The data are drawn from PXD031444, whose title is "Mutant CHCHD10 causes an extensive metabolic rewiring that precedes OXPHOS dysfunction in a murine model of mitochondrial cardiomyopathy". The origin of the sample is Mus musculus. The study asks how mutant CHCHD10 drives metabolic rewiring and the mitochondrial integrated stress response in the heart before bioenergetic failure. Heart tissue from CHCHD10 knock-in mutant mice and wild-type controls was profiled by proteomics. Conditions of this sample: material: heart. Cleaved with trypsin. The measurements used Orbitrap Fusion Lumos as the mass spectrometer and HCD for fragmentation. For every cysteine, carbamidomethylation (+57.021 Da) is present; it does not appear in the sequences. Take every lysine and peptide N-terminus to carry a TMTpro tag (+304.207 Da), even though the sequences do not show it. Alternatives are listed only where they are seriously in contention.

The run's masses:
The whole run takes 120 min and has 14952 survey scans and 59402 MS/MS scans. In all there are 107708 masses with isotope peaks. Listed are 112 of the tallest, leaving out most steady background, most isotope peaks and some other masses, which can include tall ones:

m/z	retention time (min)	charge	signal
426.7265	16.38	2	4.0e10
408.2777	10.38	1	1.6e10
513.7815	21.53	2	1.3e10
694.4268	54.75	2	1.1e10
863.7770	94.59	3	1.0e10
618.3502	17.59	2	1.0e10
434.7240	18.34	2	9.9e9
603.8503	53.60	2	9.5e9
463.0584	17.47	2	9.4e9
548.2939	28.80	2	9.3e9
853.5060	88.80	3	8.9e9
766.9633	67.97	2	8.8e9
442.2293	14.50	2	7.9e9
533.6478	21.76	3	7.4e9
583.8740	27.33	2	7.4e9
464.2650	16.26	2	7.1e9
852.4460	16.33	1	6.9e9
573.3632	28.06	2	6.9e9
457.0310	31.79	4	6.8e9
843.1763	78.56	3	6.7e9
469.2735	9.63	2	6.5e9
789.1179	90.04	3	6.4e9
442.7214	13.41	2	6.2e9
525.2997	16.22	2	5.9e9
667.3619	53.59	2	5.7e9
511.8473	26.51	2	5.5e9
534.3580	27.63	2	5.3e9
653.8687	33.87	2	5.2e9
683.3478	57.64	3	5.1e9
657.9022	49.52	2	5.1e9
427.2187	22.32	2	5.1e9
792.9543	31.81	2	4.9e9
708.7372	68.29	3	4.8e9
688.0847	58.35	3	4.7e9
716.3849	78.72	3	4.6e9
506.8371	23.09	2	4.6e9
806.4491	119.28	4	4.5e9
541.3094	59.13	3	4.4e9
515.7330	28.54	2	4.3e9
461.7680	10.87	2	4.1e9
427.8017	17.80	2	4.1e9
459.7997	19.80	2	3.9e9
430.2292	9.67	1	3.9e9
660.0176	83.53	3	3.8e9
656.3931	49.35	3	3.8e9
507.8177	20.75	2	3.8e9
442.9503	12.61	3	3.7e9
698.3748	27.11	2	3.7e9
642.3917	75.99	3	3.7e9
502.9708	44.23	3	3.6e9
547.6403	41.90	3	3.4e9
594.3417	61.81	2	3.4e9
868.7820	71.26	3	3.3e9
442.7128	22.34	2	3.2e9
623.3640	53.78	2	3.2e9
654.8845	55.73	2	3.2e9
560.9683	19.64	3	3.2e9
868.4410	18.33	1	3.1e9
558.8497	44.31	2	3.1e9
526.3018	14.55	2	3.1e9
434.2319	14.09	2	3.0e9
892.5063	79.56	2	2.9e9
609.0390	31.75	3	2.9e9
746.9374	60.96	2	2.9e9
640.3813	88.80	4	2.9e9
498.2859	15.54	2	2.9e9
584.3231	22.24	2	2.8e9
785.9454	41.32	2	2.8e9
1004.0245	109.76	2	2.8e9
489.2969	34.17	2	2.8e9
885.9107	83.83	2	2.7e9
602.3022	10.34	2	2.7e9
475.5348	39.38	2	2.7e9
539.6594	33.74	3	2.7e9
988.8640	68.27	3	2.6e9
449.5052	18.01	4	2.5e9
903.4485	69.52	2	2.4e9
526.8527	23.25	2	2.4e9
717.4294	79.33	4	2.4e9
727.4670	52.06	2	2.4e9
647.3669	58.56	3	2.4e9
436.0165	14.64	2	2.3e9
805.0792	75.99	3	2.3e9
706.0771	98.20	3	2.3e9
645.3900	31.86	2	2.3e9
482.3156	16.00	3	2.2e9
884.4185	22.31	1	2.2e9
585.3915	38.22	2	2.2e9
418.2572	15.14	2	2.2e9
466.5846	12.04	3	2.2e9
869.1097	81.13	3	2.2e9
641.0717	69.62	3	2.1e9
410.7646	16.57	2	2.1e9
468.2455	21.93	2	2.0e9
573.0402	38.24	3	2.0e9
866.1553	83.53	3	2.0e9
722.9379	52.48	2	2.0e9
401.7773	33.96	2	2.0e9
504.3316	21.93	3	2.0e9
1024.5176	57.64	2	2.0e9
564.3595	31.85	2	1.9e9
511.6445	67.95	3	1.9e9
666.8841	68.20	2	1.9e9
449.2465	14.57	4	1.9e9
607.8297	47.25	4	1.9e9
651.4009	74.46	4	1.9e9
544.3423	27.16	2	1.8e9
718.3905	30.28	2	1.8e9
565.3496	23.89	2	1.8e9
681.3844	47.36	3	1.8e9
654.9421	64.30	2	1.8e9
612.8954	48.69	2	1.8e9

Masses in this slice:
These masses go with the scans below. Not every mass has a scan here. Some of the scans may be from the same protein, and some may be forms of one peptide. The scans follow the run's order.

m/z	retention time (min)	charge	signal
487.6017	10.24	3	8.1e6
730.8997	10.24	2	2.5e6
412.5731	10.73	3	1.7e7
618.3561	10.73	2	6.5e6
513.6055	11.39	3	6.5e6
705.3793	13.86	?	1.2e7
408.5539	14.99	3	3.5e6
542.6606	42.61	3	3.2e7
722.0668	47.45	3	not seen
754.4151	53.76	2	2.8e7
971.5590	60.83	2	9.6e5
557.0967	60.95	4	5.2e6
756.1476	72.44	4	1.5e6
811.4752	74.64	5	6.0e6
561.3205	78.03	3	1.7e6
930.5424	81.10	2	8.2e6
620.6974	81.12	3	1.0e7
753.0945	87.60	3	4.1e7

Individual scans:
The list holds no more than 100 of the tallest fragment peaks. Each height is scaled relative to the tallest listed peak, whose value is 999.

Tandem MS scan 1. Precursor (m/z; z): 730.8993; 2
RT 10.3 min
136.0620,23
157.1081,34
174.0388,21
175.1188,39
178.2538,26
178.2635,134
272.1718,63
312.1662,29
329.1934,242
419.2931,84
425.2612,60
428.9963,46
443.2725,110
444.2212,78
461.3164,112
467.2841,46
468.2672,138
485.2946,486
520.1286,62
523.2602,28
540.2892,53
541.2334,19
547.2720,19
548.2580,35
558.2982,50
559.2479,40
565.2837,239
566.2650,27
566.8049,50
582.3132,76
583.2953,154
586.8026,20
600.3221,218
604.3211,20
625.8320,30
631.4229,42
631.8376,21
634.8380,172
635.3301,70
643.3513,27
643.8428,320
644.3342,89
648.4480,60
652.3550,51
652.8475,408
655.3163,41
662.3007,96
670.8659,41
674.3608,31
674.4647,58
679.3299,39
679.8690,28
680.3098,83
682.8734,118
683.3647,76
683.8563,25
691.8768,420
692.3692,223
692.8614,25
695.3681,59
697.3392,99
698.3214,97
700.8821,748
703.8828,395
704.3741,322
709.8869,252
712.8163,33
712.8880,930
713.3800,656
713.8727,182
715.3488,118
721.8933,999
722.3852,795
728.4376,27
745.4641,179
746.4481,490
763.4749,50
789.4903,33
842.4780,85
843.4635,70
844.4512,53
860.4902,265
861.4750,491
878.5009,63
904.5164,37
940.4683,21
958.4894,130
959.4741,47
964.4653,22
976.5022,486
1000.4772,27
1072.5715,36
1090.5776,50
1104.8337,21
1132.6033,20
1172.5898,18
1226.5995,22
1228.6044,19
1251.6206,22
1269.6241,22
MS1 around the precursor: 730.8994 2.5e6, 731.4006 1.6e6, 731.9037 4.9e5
What each peak is:
precursor-H2O++: 721.8933
precursor-NH3++: 722.3852
b5: 861.4750
b4: 746.4481
y4: 485.2946
b6: 976.5022
b9++: 643.8428
y3: 329.1934
y5: 600.3221
b9-H2O++: 634.8380
y5-NH3: 583.2953
y4-NH3: 468.2672
b6-H2O: 958.4894
y6: 715.3488
b1: 461.3164
y6-H2O: 697.3392
y6-NH3: 698.3214
y5-H2O: 582.3132
b9-NH3++: 635.3301
b5-H2O: 843.4635
y2: 272.1718
b5-NH3: 844.4512
b7++: 566.8049
b6-NH3: 959.4741
y4-H2O: 467.2841
b3: 631.4229
y1: 175.1188
y1-H2O: 157.1081
y3-NH3: 312.1662
y9: 1000.4772
b4-H2O: 728.4376
b7: 1132.6033
b8-NH3++: 586.8026
b8-NH3: 1172.5898
Plausible peptides:
1. RGLDDDRGPR (0.99)
Source protein: Eukaryotic translation initiation factor 3 subunit A (Eif3a, P23116)

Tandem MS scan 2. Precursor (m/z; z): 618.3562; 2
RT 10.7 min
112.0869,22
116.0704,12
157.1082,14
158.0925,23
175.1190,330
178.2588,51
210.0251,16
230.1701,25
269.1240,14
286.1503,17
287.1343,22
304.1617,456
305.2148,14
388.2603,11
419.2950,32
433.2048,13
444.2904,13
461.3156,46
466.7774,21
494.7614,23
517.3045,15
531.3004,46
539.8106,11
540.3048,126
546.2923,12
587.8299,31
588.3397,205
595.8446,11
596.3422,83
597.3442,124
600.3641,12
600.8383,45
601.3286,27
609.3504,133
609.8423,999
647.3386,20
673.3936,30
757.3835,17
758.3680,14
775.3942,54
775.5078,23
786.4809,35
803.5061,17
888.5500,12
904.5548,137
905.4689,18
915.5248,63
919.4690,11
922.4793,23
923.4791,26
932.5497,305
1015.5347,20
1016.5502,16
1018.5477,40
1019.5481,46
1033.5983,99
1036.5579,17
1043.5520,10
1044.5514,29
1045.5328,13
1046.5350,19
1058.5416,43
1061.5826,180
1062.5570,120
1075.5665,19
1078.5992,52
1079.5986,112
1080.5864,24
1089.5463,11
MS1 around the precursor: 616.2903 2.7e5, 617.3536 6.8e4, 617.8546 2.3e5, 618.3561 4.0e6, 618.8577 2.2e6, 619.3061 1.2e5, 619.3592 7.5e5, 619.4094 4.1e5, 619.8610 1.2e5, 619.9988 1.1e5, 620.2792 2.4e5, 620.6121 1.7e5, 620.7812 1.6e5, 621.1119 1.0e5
What each peak is:
precursor-NH3++: 609.8423
y2: 304.1617
y1: 175.1190
b5: 932.5497
b6: 1061.5826
a5: 904.5548
precursor-H2O++: 609.3504
a6: 1033.5983
b5-NH3: 915.5248
y6: 775.3942
b6++: 531.3004
b1: 461.3156
b4-NH3: 786.4809
b3-NH3: 673.3936
y1-NH3: 158.0925
a4: 775.5078
Imm-R-NH3: 112.0869
y2-NH3: 287.1343
b5++: 466.7774
y5: 647.3386
y6-H2O: 757.3835
b4: 803.5061
y2-H2O: 286.1503
y6-NH3: 758.3680
whole tag: 305.2148
y1-H2O: 157.1082
y3: 433.2048
y4: 546.2923
Plausible peptides:
1. RQTIEER (0.99)
Source protein: Eukaryotic translation initiation factor 3 subunit A (Eif3a, P23116)

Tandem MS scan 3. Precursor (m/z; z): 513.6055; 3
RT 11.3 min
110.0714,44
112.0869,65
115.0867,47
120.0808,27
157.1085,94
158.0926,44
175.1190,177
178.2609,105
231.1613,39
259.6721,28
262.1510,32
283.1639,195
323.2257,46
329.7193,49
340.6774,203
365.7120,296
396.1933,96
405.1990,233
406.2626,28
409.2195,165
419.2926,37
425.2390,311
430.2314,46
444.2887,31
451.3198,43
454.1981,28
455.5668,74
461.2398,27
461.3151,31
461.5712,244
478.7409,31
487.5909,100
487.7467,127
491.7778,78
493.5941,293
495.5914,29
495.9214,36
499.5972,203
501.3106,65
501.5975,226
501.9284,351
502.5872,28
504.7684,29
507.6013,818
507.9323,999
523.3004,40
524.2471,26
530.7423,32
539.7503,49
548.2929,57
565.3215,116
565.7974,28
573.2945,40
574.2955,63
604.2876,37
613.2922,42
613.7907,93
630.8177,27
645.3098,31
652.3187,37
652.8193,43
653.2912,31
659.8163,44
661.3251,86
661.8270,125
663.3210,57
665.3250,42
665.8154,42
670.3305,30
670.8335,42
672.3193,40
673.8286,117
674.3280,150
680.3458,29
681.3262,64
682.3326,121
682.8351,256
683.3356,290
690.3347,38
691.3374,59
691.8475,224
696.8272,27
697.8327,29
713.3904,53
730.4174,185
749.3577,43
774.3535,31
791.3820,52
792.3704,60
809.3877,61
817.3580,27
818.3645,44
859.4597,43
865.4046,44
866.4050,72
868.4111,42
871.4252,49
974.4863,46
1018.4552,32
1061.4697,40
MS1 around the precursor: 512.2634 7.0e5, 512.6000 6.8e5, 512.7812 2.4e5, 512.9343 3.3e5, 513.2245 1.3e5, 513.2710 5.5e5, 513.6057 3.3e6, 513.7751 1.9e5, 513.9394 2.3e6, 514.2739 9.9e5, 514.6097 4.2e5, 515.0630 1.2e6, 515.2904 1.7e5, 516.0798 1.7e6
What each peak is:
precursor-NH3+++: 507.9323
precursor-H2O+++: 507.6013
b4++: 365.7120
y6++: 405.1990
y5++: 340.6774
y4++: 283.1639
b4: 730.4174
y1: 175.1190
y3: 409.2195
b9-NH3++: 674.3280
b6++: 487.7467
y4: 565.3215
y6-H2O++: 396.1933
y1-H2O: 157.1085
b2-NH3: 501.3106
Imm-R-NH3: 112.0869
y6: 809.3877
y6-NH3: 792.3704
y5-NH3: 663.3210
y4-NH3: 548.2929
b4-NH3: 713.3904
y6-H2O: 791.3820
y9++: 539.7503
b6: 974.4863
b5++: 430.2314
y1-NH3: 158.0926
b5: 859.4597
y9-NH3: 1061.4697
b1++: 231.1613
y9-H2O++: 530.7423
y2: 262.1510
b6-H2O++: 478.7409
b1: 461.3151
y5: 680.3458
b7++: 565.7974
b2++: 259.6721
y7-NH3++: 454.1981
b8-NH3++: 630.8177
Imm-F: 120.0808
Plausible peptides:
1. RGPDEDRFSR (0.99)
Source protein: Eukaryotic translation initiation factor 3 subunit A (Eif3a, P23116)

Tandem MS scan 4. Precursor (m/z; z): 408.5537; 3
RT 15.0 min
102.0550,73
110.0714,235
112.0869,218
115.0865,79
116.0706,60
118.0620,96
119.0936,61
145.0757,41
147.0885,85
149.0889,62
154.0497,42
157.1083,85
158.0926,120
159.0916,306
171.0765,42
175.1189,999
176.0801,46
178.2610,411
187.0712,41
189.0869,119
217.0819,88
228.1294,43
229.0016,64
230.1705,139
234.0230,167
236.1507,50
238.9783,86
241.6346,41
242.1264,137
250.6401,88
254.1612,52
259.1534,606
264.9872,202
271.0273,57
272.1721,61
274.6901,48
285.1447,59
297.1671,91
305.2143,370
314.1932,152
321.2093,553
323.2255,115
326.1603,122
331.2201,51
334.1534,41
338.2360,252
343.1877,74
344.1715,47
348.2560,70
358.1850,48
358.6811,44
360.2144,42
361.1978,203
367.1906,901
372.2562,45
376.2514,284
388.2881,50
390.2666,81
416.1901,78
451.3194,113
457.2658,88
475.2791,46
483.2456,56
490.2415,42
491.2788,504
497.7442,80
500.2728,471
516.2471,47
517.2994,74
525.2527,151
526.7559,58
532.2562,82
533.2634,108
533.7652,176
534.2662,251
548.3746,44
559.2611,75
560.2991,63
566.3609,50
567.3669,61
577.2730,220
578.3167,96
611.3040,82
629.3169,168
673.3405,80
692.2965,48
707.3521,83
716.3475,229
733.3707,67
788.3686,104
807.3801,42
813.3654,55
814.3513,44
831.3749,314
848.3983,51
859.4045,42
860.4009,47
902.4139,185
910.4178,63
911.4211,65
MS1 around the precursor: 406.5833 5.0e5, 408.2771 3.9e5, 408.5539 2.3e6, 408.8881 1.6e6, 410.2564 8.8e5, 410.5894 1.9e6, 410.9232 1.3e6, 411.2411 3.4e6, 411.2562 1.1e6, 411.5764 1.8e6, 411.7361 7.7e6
What each peak is:
y1: 175.1189
y5++: 367.1906
y3++: 259.1534
b2: 491.2788
y3-NH3: 500.2728
whole tag: 305.2143
y6-NH3: 831.3749
Imm-W: 159.0916
b1: 376.2514
y5-NH3: 716.3475
Imm-R-NH3: 112.0869
y4-NH3: 629.3169
y2-NH3: 314.1932
y1-NH3: 158.0926
SE-CO internal: 189.0869
SE internal: 217.0819
y3-NH3++: 250.6401
y1-H2O: 157.1083
b4: 707.3521
y6-NH3++: 416.1901
SEWR internal: 559.2611
y3: 517.2994
WR internal: 343.1877
Imm-E: 102.0550
a1: 348.2560
y5: 733.3707
b3-H2O: 560.2991
y6: 848.3983
y2: 331.2201
y5-H2O++: 358.1850
y5-NH3++: 358.6811
Plausible peptides:
1. ADSEWRR (0.99)
Source protein: Eukaryotic translation initiation factor 3 subunit A (Eif3a, P23116) (or a close relative)

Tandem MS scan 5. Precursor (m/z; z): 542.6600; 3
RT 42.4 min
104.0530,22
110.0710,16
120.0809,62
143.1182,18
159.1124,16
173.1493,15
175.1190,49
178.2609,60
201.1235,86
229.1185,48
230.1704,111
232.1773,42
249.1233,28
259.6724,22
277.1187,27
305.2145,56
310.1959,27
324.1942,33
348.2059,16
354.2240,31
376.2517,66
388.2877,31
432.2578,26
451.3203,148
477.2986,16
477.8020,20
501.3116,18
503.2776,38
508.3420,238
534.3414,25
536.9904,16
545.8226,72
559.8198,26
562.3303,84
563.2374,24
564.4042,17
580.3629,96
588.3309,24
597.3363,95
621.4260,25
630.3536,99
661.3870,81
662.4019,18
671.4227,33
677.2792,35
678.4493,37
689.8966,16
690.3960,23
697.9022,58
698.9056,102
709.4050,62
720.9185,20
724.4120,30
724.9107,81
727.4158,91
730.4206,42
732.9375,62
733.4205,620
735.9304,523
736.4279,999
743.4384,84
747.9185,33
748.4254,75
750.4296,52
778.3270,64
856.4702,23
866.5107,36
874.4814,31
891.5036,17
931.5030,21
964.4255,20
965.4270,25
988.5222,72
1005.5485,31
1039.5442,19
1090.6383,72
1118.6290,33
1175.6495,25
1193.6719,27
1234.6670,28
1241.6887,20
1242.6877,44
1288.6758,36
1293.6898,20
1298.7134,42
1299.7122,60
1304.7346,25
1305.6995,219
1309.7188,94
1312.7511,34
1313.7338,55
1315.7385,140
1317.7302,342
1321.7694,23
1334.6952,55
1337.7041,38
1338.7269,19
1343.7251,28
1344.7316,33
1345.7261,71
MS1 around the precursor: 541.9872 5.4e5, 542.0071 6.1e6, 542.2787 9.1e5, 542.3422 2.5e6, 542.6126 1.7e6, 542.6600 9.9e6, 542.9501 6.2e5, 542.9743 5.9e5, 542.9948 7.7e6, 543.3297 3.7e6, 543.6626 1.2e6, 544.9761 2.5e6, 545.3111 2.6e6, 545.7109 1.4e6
What each peak is:
y2: 508.3420
y1: 451.3203
b3-NH3: 630.3536
b4-NH3: 743.4384
a8: 1090.6383
b7-NH3: 988.5222
y8-H2O++: 545.8226
whole tag: 305.2145
b7++: 503.2776
y4: 678.4493
y6: 866.5107
b3++: 324.1942
b8: 1118.6290
b7: 1005.5485
b5-NH3: 874.4814
b8++: 559.8198
b9: 1175.6495
y3: 621.4260
b9++: 588.3309
Imm-M: 104.0530
b2++: 259.6724
b6-NH3: 931.5030
b2-NH3: 501.3116
b5: 891.5036
precursor-NH3+++: 536.9904
Plausible peptides:
1. GRELMGGIGK (0.99)
Source protein: Reactive oxygen species modulator 1 (Romo1, P60603)

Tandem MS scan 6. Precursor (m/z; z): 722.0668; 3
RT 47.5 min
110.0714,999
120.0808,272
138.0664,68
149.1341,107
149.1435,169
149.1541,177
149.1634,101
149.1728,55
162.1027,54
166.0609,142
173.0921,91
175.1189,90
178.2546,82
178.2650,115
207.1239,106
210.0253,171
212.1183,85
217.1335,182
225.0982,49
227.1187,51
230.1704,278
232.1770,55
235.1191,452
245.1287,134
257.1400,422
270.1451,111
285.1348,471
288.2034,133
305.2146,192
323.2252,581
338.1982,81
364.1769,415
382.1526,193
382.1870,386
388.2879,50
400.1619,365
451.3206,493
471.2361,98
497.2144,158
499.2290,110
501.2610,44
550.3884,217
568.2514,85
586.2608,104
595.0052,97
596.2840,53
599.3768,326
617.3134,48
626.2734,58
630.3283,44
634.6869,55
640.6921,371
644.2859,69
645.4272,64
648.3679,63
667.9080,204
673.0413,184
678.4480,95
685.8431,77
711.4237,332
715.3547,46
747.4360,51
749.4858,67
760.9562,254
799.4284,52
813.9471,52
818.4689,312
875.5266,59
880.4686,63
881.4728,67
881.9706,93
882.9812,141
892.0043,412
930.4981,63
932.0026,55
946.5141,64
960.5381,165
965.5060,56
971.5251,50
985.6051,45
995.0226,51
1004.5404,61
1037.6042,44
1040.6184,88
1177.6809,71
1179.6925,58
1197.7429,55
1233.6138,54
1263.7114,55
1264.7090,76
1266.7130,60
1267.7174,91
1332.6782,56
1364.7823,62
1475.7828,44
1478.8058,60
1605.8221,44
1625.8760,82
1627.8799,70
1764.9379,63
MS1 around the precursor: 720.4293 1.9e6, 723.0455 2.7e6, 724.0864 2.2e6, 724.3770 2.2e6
What each peak is: none
Plausible peptides: not identified

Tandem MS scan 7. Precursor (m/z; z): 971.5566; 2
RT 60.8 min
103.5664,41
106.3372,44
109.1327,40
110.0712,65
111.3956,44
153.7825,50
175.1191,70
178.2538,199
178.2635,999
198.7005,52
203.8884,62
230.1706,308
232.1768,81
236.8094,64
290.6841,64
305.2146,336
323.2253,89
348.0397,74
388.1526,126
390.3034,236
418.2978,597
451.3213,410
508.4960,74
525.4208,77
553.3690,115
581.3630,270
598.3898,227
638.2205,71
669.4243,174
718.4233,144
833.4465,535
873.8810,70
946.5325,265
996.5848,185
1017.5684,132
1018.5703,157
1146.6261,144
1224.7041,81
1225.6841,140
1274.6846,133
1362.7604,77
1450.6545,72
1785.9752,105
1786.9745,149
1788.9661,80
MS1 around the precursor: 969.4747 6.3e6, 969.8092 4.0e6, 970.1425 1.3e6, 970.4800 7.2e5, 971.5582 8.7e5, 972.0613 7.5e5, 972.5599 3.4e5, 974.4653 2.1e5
What each peak is:
b1: 418.2978
b4: 833.4465
y1: 451.3213
whole tag: 305.2146
b2: 581.3630
b5: 946.5325
a1: 390.3034
y2: 598.3898
y6: 996.5848
y3: 669.4243
b6 M+1: 1018.5703
b3: 718.4233
b6: 1017.5684
a2: 553.3690
y8: 1224.7041
Imm-H: 110.0712
Plausible peptides:
1. LYHDIAQQAFK (0.99)
Source protein: Eukaryotic translation initiation factor 3 subunit A (Eif3a, P23116)

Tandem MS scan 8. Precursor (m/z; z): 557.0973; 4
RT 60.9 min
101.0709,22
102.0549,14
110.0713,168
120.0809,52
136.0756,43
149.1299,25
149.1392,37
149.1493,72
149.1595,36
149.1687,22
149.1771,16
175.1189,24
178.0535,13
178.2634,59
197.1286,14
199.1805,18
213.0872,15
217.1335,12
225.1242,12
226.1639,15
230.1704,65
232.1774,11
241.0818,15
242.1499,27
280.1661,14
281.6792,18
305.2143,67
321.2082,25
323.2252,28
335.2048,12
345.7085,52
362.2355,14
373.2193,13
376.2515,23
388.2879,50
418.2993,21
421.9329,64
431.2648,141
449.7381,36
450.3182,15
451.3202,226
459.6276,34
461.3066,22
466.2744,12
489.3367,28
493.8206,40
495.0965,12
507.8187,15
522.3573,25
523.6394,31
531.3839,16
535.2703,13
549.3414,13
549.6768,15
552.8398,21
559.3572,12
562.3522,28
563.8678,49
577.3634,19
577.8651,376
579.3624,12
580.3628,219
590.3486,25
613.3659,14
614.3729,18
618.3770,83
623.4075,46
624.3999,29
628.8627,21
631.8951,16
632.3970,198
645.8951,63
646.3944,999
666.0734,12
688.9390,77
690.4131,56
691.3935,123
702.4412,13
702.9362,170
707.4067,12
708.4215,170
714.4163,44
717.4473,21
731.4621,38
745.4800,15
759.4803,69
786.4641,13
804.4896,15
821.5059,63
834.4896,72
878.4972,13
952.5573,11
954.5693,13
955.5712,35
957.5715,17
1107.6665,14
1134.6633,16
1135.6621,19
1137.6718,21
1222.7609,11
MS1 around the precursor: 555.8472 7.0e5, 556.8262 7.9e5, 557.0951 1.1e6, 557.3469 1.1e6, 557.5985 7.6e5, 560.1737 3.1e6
What each peak is:
b9++: 646.3944
b8++: 577.8651
y1: 451.3202
y2: 580.3628
y3: 708.4215
b10++: 702.9362
Imm-H: 110.0713
b9+++: 431.2648
y3-NH3: 691.3935
b3: 618.3770
b11++: 759.4803
whole tag: 305.2143
y4: 821.5059
y3-H2O: 690.4131
y3-H2O++: 345.7085
b6++: 493.8206
b2: 489.3367
y2-H2O: 562.3522
LQ internal: 242.1499
b1: 376.2515
Imm-Q: 101.0709
b4: 717.4473
precursor-NH3++++: 552.8398
y2-H2O++: 281.6792
y1++: 226.1639
b12+++ M+1: 549.6768
Imm-E: 102.0549
b12+++: 549.3414
Plausible peptides:
1. ALEVIRPAHILQEK (0.99)
Source protein: Eukaryotic translation initiation factor 3 subunit A (Eif3a, P23116)

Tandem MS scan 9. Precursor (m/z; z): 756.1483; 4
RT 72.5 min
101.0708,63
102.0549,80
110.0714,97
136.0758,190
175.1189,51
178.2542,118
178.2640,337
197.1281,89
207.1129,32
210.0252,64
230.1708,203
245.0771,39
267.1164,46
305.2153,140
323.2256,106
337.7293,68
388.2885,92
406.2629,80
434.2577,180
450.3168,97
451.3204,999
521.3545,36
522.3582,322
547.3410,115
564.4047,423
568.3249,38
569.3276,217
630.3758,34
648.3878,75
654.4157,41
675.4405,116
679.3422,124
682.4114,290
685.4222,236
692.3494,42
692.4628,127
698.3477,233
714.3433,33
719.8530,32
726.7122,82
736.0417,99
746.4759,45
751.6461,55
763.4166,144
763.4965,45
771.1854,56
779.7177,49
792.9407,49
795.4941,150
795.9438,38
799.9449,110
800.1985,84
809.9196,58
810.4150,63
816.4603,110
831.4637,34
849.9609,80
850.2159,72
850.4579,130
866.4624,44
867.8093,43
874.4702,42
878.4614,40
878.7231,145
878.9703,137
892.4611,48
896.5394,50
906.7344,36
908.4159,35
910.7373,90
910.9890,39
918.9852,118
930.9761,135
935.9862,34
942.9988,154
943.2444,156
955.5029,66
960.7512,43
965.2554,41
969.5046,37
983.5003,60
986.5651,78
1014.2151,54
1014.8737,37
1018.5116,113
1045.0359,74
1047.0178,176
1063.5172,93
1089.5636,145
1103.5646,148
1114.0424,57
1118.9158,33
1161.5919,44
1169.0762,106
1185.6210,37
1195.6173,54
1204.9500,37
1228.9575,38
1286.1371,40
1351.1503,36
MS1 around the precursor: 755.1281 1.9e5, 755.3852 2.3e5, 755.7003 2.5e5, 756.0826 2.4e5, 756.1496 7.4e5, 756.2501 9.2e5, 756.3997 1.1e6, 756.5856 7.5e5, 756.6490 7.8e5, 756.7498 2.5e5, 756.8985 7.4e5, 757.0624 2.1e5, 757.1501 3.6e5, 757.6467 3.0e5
What each peak is:
y1: 451.3204
y2: 522.3582
b3: 682.4114
y3: 685.4222
b15+++: 698.3477
b2: 569.3276
Imm-Y: 136.0758
b15++: 1047.0178
b4: 795.4941
b16++: 1103.5646
whole tag: 305.2153
y12++: 850.4579
b14+++: 679.3422
y13++: 918.9852
b14++: 1018.5116
y4: 816.4603
b17++: 1169.0762
b16+++: 736.0417
Imm-H: 110.0714
y15++: 1063.5172
b1: 406.2629
Imm-E: 102.0549
y6: 986.5651
y14++: 983.5003
y16++: 1114.0424
precursor-H2O++++: 751.6461
b5: 896.5394
y11++: 792.9407
b17+++: 779.7177
y17-H2O++: 1161.5919
a3: 654.4157
b19++: 1286.1371
b7: 1185.6210
Plausible peptides:
1. TYILTCEHDVLRDDGIMYAK (0.99)
Source protein: Neutral cholesterol ester hydrolase 1 (Nceh1, Q8BLF1)

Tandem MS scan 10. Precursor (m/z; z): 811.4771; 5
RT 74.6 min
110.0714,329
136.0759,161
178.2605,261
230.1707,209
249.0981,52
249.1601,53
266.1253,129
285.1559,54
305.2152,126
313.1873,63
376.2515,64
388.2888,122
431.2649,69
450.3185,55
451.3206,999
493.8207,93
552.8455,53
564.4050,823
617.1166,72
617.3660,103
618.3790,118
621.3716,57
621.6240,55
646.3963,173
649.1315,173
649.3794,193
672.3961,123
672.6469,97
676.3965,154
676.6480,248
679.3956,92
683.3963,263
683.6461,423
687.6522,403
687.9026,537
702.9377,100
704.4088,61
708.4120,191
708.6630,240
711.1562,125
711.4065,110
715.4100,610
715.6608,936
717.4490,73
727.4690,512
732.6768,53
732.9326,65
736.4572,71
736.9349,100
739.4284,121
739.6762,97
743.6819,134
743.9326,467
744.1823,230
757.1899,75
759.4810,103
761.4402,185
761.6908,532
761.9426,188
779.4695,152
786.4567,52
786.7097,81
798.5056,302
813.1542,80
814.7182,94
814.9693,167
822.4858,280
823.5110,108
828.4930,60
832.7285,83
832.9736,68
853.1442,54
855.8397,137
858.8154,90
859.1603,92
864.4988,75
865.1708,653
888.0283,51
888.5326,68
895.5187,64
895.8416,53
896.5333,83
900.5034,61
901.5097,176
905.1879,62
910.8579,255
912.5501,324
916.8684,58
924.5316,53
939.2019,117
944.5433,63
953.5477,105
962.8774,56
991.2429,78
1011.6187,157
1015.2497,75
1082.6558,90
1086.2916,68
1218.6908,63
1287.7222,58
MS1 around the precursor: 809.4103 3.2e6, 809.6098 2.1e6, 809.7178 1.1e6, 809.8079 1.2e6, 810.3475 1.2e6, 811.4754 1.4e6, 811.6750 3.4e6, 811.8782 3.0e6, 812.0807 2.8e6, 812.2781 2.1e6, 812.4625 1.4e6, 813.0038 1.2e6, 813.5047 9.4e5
Relative to scan 8, this peptide measures about 1827.99 Da heavier. Recurring here: scan 8's b3, b4, b6++, b9++, b9+++, b10++, b11++ and y1.
What each peak is:
y1: 451.3206
y2: 564.4050
b17+++: 865.1708
y3: 727.4690
Imm-H: 110.0714
y5: 912.5501
y4: 798.5056
b16+++: 822.4858
b18+++: 910.8579
b9++: 646.3963
Imm-Y: 136.0759
y6: 1011.6187
b15+++: 779.4695
whole tag: 305.2152
b3: 618.3790
b12++: 823.5110
b19+++: 953.5477
b11++: 759.4810
b10++: 702.9377
b6++: 493.8207
y7: 1082.6558
b20+++: 991.2429
b4: 717.4490
b14+++: 736.4572
b9+++: 431.2649
b13++ M+1: 888.5326
y5-NH3: 895.5187
b1: 376.2515
QLA internal: 313.1873
AVN internal: 285.1559
b13++: 888.0283
Plausible peptides:
1. ALEVIRPAHILQEKEEQHQLAVNAYLK (0.99)
Source protein: Eukaryotic translation initiation factor 3 subunit A (Eif3a, P23116)

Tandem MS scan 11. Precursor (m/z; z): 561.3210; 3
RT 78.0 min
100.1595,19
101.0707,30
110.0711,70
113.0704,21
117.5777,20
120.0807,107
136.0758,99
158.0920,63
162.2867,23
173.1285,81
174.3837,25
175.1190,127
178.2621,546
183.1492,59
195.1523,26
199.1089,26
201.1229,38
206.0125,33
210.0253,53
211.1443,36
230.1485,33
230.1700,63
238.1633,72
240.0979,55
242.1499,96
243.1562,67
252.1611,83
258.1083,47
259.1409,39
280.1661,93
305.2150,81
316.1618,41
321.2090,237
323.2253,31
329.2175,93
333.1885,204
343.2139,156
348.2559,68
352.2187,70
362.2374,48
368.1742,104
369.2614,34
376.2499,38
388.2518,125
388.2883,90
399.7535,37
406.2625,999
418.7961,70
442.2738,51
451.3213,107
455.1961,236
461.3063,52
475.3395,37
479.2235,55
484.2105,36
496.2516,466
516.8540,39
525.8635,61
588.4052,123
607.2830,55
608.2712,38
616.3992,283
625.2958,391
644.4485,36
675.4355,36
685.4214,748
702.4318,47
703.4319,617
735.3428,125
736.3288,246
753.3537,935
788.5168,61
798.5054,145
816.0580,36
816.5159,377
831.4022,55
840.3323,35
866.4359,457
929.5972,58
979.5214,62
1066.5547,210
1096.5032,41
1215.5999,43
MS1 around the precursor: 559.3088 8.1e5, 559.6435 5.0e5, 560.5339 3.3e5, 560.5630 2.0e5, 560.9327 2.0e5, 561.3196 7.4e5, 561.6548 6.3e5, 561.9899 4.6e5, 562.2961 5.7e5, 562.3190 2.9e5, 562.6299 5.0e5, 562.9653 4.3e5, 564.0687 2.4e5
What each peak is:
b1: 406.2625
y6: 753.3537
b4-H2O: 685.4214
b4: 703.4319
y4: 496.2516
y7: 866.4359
y5: 625.2958
b5: 816.5159
b3: 616.3992
y6-NH3: 736.3288
y9: 1066.5547
y3: 333.1885
b5-H2O: 798.5054
y1: 175.1190
y6-H2O: 735.3428
a3: 588.4052
y6-H2O++: 368.1742
Imm-Y: 136.0758
LQ internal: 242.1499
whole tag: 305.2150
IS-CO internal: 173.1285
y1-NH3: 158.0920
y8: 979.5214
a5: 788.5168
PI-CO internal: 183.1492
b6: 929.5972
y4-NH3: 479.2235
QE-H2O internal: 240.0979
y5-H2O: 607.2830
QE internal: 258.1083
y3-NH3: 316.1618
y2-NH3: 259.1409
y5-NH3: 608.2712
IS internal: 201.1229
PI internal: 211.1443
a4: 675.4355
Imm-Q: 101.0707
Plausible peptides:
1. TPISLLQEYGTR (0.99)
Source protein: RISC-loading complex subunit TARBP2 (Tarbp2, P97473)

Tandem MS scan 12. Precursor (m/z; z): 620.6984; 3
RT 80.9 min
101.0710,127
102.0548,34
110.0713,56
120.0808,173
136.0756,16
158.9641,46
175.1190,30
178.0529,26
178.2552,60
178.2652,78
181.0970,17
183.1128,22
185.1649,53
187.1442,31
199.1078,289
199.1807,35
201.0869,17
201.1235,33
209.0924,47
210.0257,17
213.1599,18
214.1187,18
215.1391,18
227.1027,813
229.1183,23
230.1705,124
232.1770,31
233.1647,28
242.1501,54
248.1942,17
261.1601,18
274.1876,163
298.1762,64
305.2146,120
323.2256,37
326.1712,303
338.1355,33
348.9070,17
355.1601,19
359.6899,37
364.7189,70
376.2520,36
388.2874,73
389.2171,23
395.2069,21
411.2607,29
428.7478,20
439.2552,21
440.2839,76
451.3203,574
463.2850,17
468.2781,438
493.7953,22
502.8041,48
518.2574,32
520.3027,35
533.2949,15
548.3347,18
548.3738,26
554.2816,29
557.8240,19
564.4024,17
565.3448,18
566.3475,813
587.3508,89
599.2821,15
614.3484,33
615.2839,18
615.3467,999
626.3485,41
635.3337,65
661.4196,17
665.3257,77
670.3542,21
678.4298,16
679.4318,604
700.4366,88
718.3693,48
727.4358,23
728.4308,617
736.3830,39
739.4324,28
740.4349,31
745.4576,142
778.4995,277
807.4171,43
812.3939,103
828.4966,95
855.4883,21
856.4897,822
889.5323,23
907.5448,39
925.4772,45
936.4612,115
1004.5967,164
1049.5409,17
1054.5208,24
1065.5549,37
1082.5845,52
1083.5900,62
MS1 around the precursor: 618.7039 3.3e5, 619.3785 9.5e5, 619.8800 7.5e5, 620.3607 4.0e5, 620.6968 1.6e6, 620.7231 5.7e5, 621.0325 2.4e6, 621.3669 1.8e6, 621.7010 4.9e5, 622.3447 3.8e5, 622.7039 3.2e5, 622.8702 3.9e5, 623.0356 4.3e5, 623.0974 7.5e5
What each peak is:
b2: 615.3467
b4: 856.4897
y2: 566.3475
PE internal: 227.1027
b3: 728.4308
y3: 679.4318
y1: 451.3203
b1: 468.2781
PEV internal: 326.1712
PE-CO internal: 199.1078
y4: 778.4995
Imm-F: 120.0808
y6: 1004.5967
Imm-Q: 101.0710
whole tag: 305.2146
a4: 828.4966
a2: 587.3508
a3: 700.4366
a1: 440.2839
b6 M+1: 1083.5900
LQ internal: 242.1501
VL-CO internal: 185.1649
b6: 1082.5845
y6++: 502.8041
PE-H2O internal: 209.0924
y5: 907.5448
b6-NH3: 1065.5549
Imm-E: 102.0548
EV-CO internal: 201.1235
PEVLD internal: 554.2816
FL-CO internal: 233.1647
FLQ internal: 389.2171
EV internal: 229.1183
y5-H2O: 889.5323
y6-H2O++: 493.7953
PEVL internal: 439.2552
y7-H2O++: 557.8240
QPE internal: 355.1601
VL internal: 213.1599
FL internal: 261.1601
y2-H2O: 548.3347
y3-H2O: 661.4196
Imm-Y: 136.0756
Plausible peptides:
1. YFLQPEVLDK (0.99)
Source protein: Neutral cholesterol ester hydrolase 1 (Nceh1, Q8BLF1)

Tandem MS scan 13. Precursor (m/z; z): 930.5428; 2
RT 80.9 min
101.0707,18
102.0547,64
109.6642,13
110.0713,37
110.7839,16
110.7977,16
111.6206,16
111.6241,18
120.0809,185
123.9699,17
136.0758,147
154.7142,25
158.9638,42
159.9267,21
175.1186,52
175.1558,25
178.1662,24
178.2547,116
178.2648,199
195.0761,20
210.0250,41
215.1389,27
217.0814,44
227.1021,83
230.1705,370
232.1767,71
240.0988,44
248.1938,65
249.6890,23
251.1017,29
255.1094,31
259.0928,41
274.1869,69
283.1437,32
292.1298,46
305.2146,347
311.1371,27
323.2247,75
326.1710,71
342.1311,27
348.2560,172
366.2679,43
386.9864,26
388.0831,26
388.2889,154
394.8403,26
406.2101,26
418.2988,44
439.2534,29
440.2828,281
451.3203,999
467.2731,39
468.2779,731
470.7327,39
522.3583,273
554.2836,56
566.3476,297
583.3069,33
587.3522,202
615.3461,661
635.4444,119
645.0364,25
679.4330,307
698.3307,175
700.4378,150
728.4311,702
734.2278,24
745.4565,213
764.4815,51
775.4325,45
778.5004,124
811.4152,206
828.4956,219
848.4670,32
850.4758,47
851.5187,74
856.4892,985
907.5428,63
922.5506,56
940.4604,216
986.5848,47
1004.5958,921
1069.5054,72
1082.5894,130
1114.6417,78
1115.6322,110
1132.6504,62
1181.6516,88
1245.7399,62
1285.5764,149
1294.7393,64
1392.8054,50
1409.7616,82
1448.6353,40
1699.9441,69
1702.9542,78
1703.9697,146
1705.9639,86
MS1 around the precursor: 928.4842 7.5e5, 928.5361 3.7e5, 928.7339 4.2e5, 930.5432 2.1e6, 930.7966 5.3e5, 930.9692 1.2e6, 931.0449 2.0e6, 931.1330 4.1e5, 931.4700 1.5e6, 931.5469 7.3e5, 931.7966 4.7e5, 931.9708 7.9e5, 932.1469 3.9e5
The same neutral mass as scan 12, at another charge and at about the same time. Shared peaks include scan 12's b4, b6, y1, y2, y3, y4, y5 and y6.
What each peak is:
y1: 451.3203
b4: 856.4892
y6: 1004.5958
b1: 468.2779
b3: 728.4311
b2: 615.3461
whole tag: 305.2146
y3: 679.4330
y2: 566.3476
a1: 440.2828
a4: 828.4956
a2: 587.3522
Imm-F: 120.0809
a3: 700.4378
Imm-Y: 136.0758
b6: 1082.5894
y4: 778.5004
y7-NH3: 1115.6322
b7: 1181.6516
PE internal: 227.1021
b9: 1409.7616
y7-H2O: 1114.6417
PEV internal: 326.1710
Imm-E: 102.0547
b8: 1294.7393
y5: 907.5428
y7: 1132.6504
y8: 1245.7399
PEVLD internal: 554.2836
y9: 1392.8054
y6-H2O: 986.5848
PEVL internal: 439.2534
Imm-Q: 101.0707
Plausible peptides:
1. YFLQPEVLDK (0.99)
Source protein: Neutral cholesterol ester hydrolase 1 (Nceh1, Q8BLF1)

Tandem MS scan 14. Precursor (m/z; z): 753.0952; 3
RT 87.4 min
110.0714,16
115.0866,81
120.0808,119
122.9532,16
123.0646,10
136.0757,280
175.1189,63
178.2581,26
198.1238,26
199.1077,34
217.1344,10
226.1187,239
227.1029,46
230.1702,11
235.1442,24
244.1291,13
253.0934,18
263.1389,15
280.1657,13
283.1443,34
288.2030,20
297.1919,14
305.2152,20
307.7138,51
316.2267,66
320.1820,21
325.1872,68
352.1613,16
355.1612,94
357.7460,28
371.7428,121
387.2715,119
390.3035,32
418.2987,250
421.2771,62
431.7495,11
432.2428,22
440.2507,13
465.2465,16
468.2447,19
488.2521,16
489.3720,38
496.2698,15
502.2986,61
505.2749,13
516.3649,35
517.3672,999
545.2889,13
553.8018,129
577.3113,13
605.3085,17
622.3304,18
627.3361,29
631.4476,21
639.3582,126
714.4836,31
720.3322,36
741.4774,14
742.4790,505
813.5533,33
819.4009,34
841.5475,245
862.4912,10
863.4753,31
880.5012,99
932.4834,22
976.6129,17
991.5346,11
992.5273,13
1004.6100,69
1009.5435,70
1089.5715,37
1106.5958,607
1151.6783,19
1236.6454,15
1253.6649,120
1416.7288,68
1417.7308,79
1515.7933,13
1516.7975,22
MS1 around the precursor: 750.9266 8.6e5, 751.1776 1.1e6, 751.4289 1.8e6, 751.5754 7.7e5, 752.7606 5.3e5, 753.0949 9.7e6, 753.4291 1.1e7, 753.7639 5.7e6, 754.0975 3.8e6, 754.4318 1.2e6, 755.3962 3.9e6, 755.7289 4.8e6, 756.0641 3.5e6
What each peak is:
b2: 517.3672
y9: 1106.5958
b4: 742.4790
Imm-Y: 136.0757
b1: 418.2987
b5: 841.5475
PQ internal: 226.1187
y9++: 553.8018
y5: 639.3582
y10: 1253.6649
y3: 387.2715
Imm-F: 120.0808
y7: 880.5012
PEQ internal: 355.1612
y11 M+1: 1417.7308
y8: 1009.5435
b6: 1004.6100
y11: 1416.7288
VPQ internal: 325.1872
y1: 175.1189
y4: 502.2986
PE internal: 227.1029
a2: 489.3720
y9-NH3: 1089.5715
PEQIHD internal: 720.3322
PE-CO internal: 199.1077
a5: 813.5533
a1: 390.3035
y7-NH3: 863.4753
a4: 714.4836
y10++: 627.3361
PQ-CO internal: 198.1238
VY-CO internal: 235.1442
y7-NH3++: 432.2428
y12 M+1: 1516.7975
y5++: 320.1820
y2: 288.2030
whole tag: 305.2152
PEQI internal: 468.2447
b7: 1151.6783
y5-NH3: 622.3304
HD internal: 253.0934
a6: 976.6129
PEQIH internal: 605.3085
Imm-H: 110.0714
IHDV internal: 465.2465
HDV internal: 352.1613
PQVY internal: 488.2521
y8-H2O++: 496.2698
VY internal: 263.1389
y10-NH3: 1236.6454
y9-NH3++: 545.2889
y12: 1515.7933
y8++: 505.2749
y8-H2O: 991.5346
y7-H2O++: 431.7495
y7-H2O: 862.4912
Plausible peptides:
1. LVPQVYFPEQIHDVIR (0.99)
Source protein: Neutral cholesterol ester hydrolase 1 (Nceh1, Q8BLF1)

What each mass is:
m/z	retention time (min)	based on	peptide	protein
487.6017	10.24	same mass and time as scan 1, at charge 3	RGLDDDRGPR	Eif3a
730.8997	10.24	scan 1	RGLDDDRGPR	Eif3a
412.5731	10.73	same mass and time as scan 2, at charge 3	RQTIEER	Eif3a
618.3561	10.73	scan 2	RQTIEER	Eif3a
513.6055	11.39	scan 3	RGPDEDRFSR	Eif3a
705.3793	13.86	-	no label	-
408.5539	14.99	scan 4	ADSEWRR	Eif3a (or a close relative)
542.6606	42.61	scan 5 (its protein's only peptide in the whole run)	GRELMGGIGK	Romo1 (rests on one peptide)
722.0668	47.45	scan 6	no label	-
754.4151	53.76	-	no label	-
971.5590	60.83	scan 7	LYHDIAQQAFK	Eif3a
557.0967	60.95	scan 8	ALEVIRPAHILQEK	Eif3a
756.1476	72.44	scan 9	TYILTCEHDVLRDDGIMYAK	Nceh1
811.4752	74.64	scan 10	ALEVIRPAHILQEKEEQHQLAVNAYLK	Eif3a
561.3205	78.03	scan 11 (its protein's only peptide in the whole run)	TPISLLQEYGTR	Tarbp2 (rests on one peptide)
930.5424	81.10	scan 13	YFLQPEVLDK	Nceh1
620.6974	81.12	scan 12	YFLQPEVLDK	Nceh1
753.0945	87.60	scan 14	LVPQVYFPEQIHDVIR	Nceh1

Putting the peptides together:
- Scans 1, 2, 3, 4, 7, 8 and 10: 7 peptides of Eukaryotic translation initiation factor 3 subunit A (Eif3a, P23116). These scans cover residues 173-183, 533-559, 572-578, 905-911 and 960-979 of its 1344 residues. 1 of the peptides could also come from a close relative.
- Scans 9, 12, 13 and 14: 3 peptides of Neutral cholesterol ester hydrolase 1 (Nceh1, Q8BLF1). These scans cover residues 149-164, 168-177 and 340-359 of its 408 residues.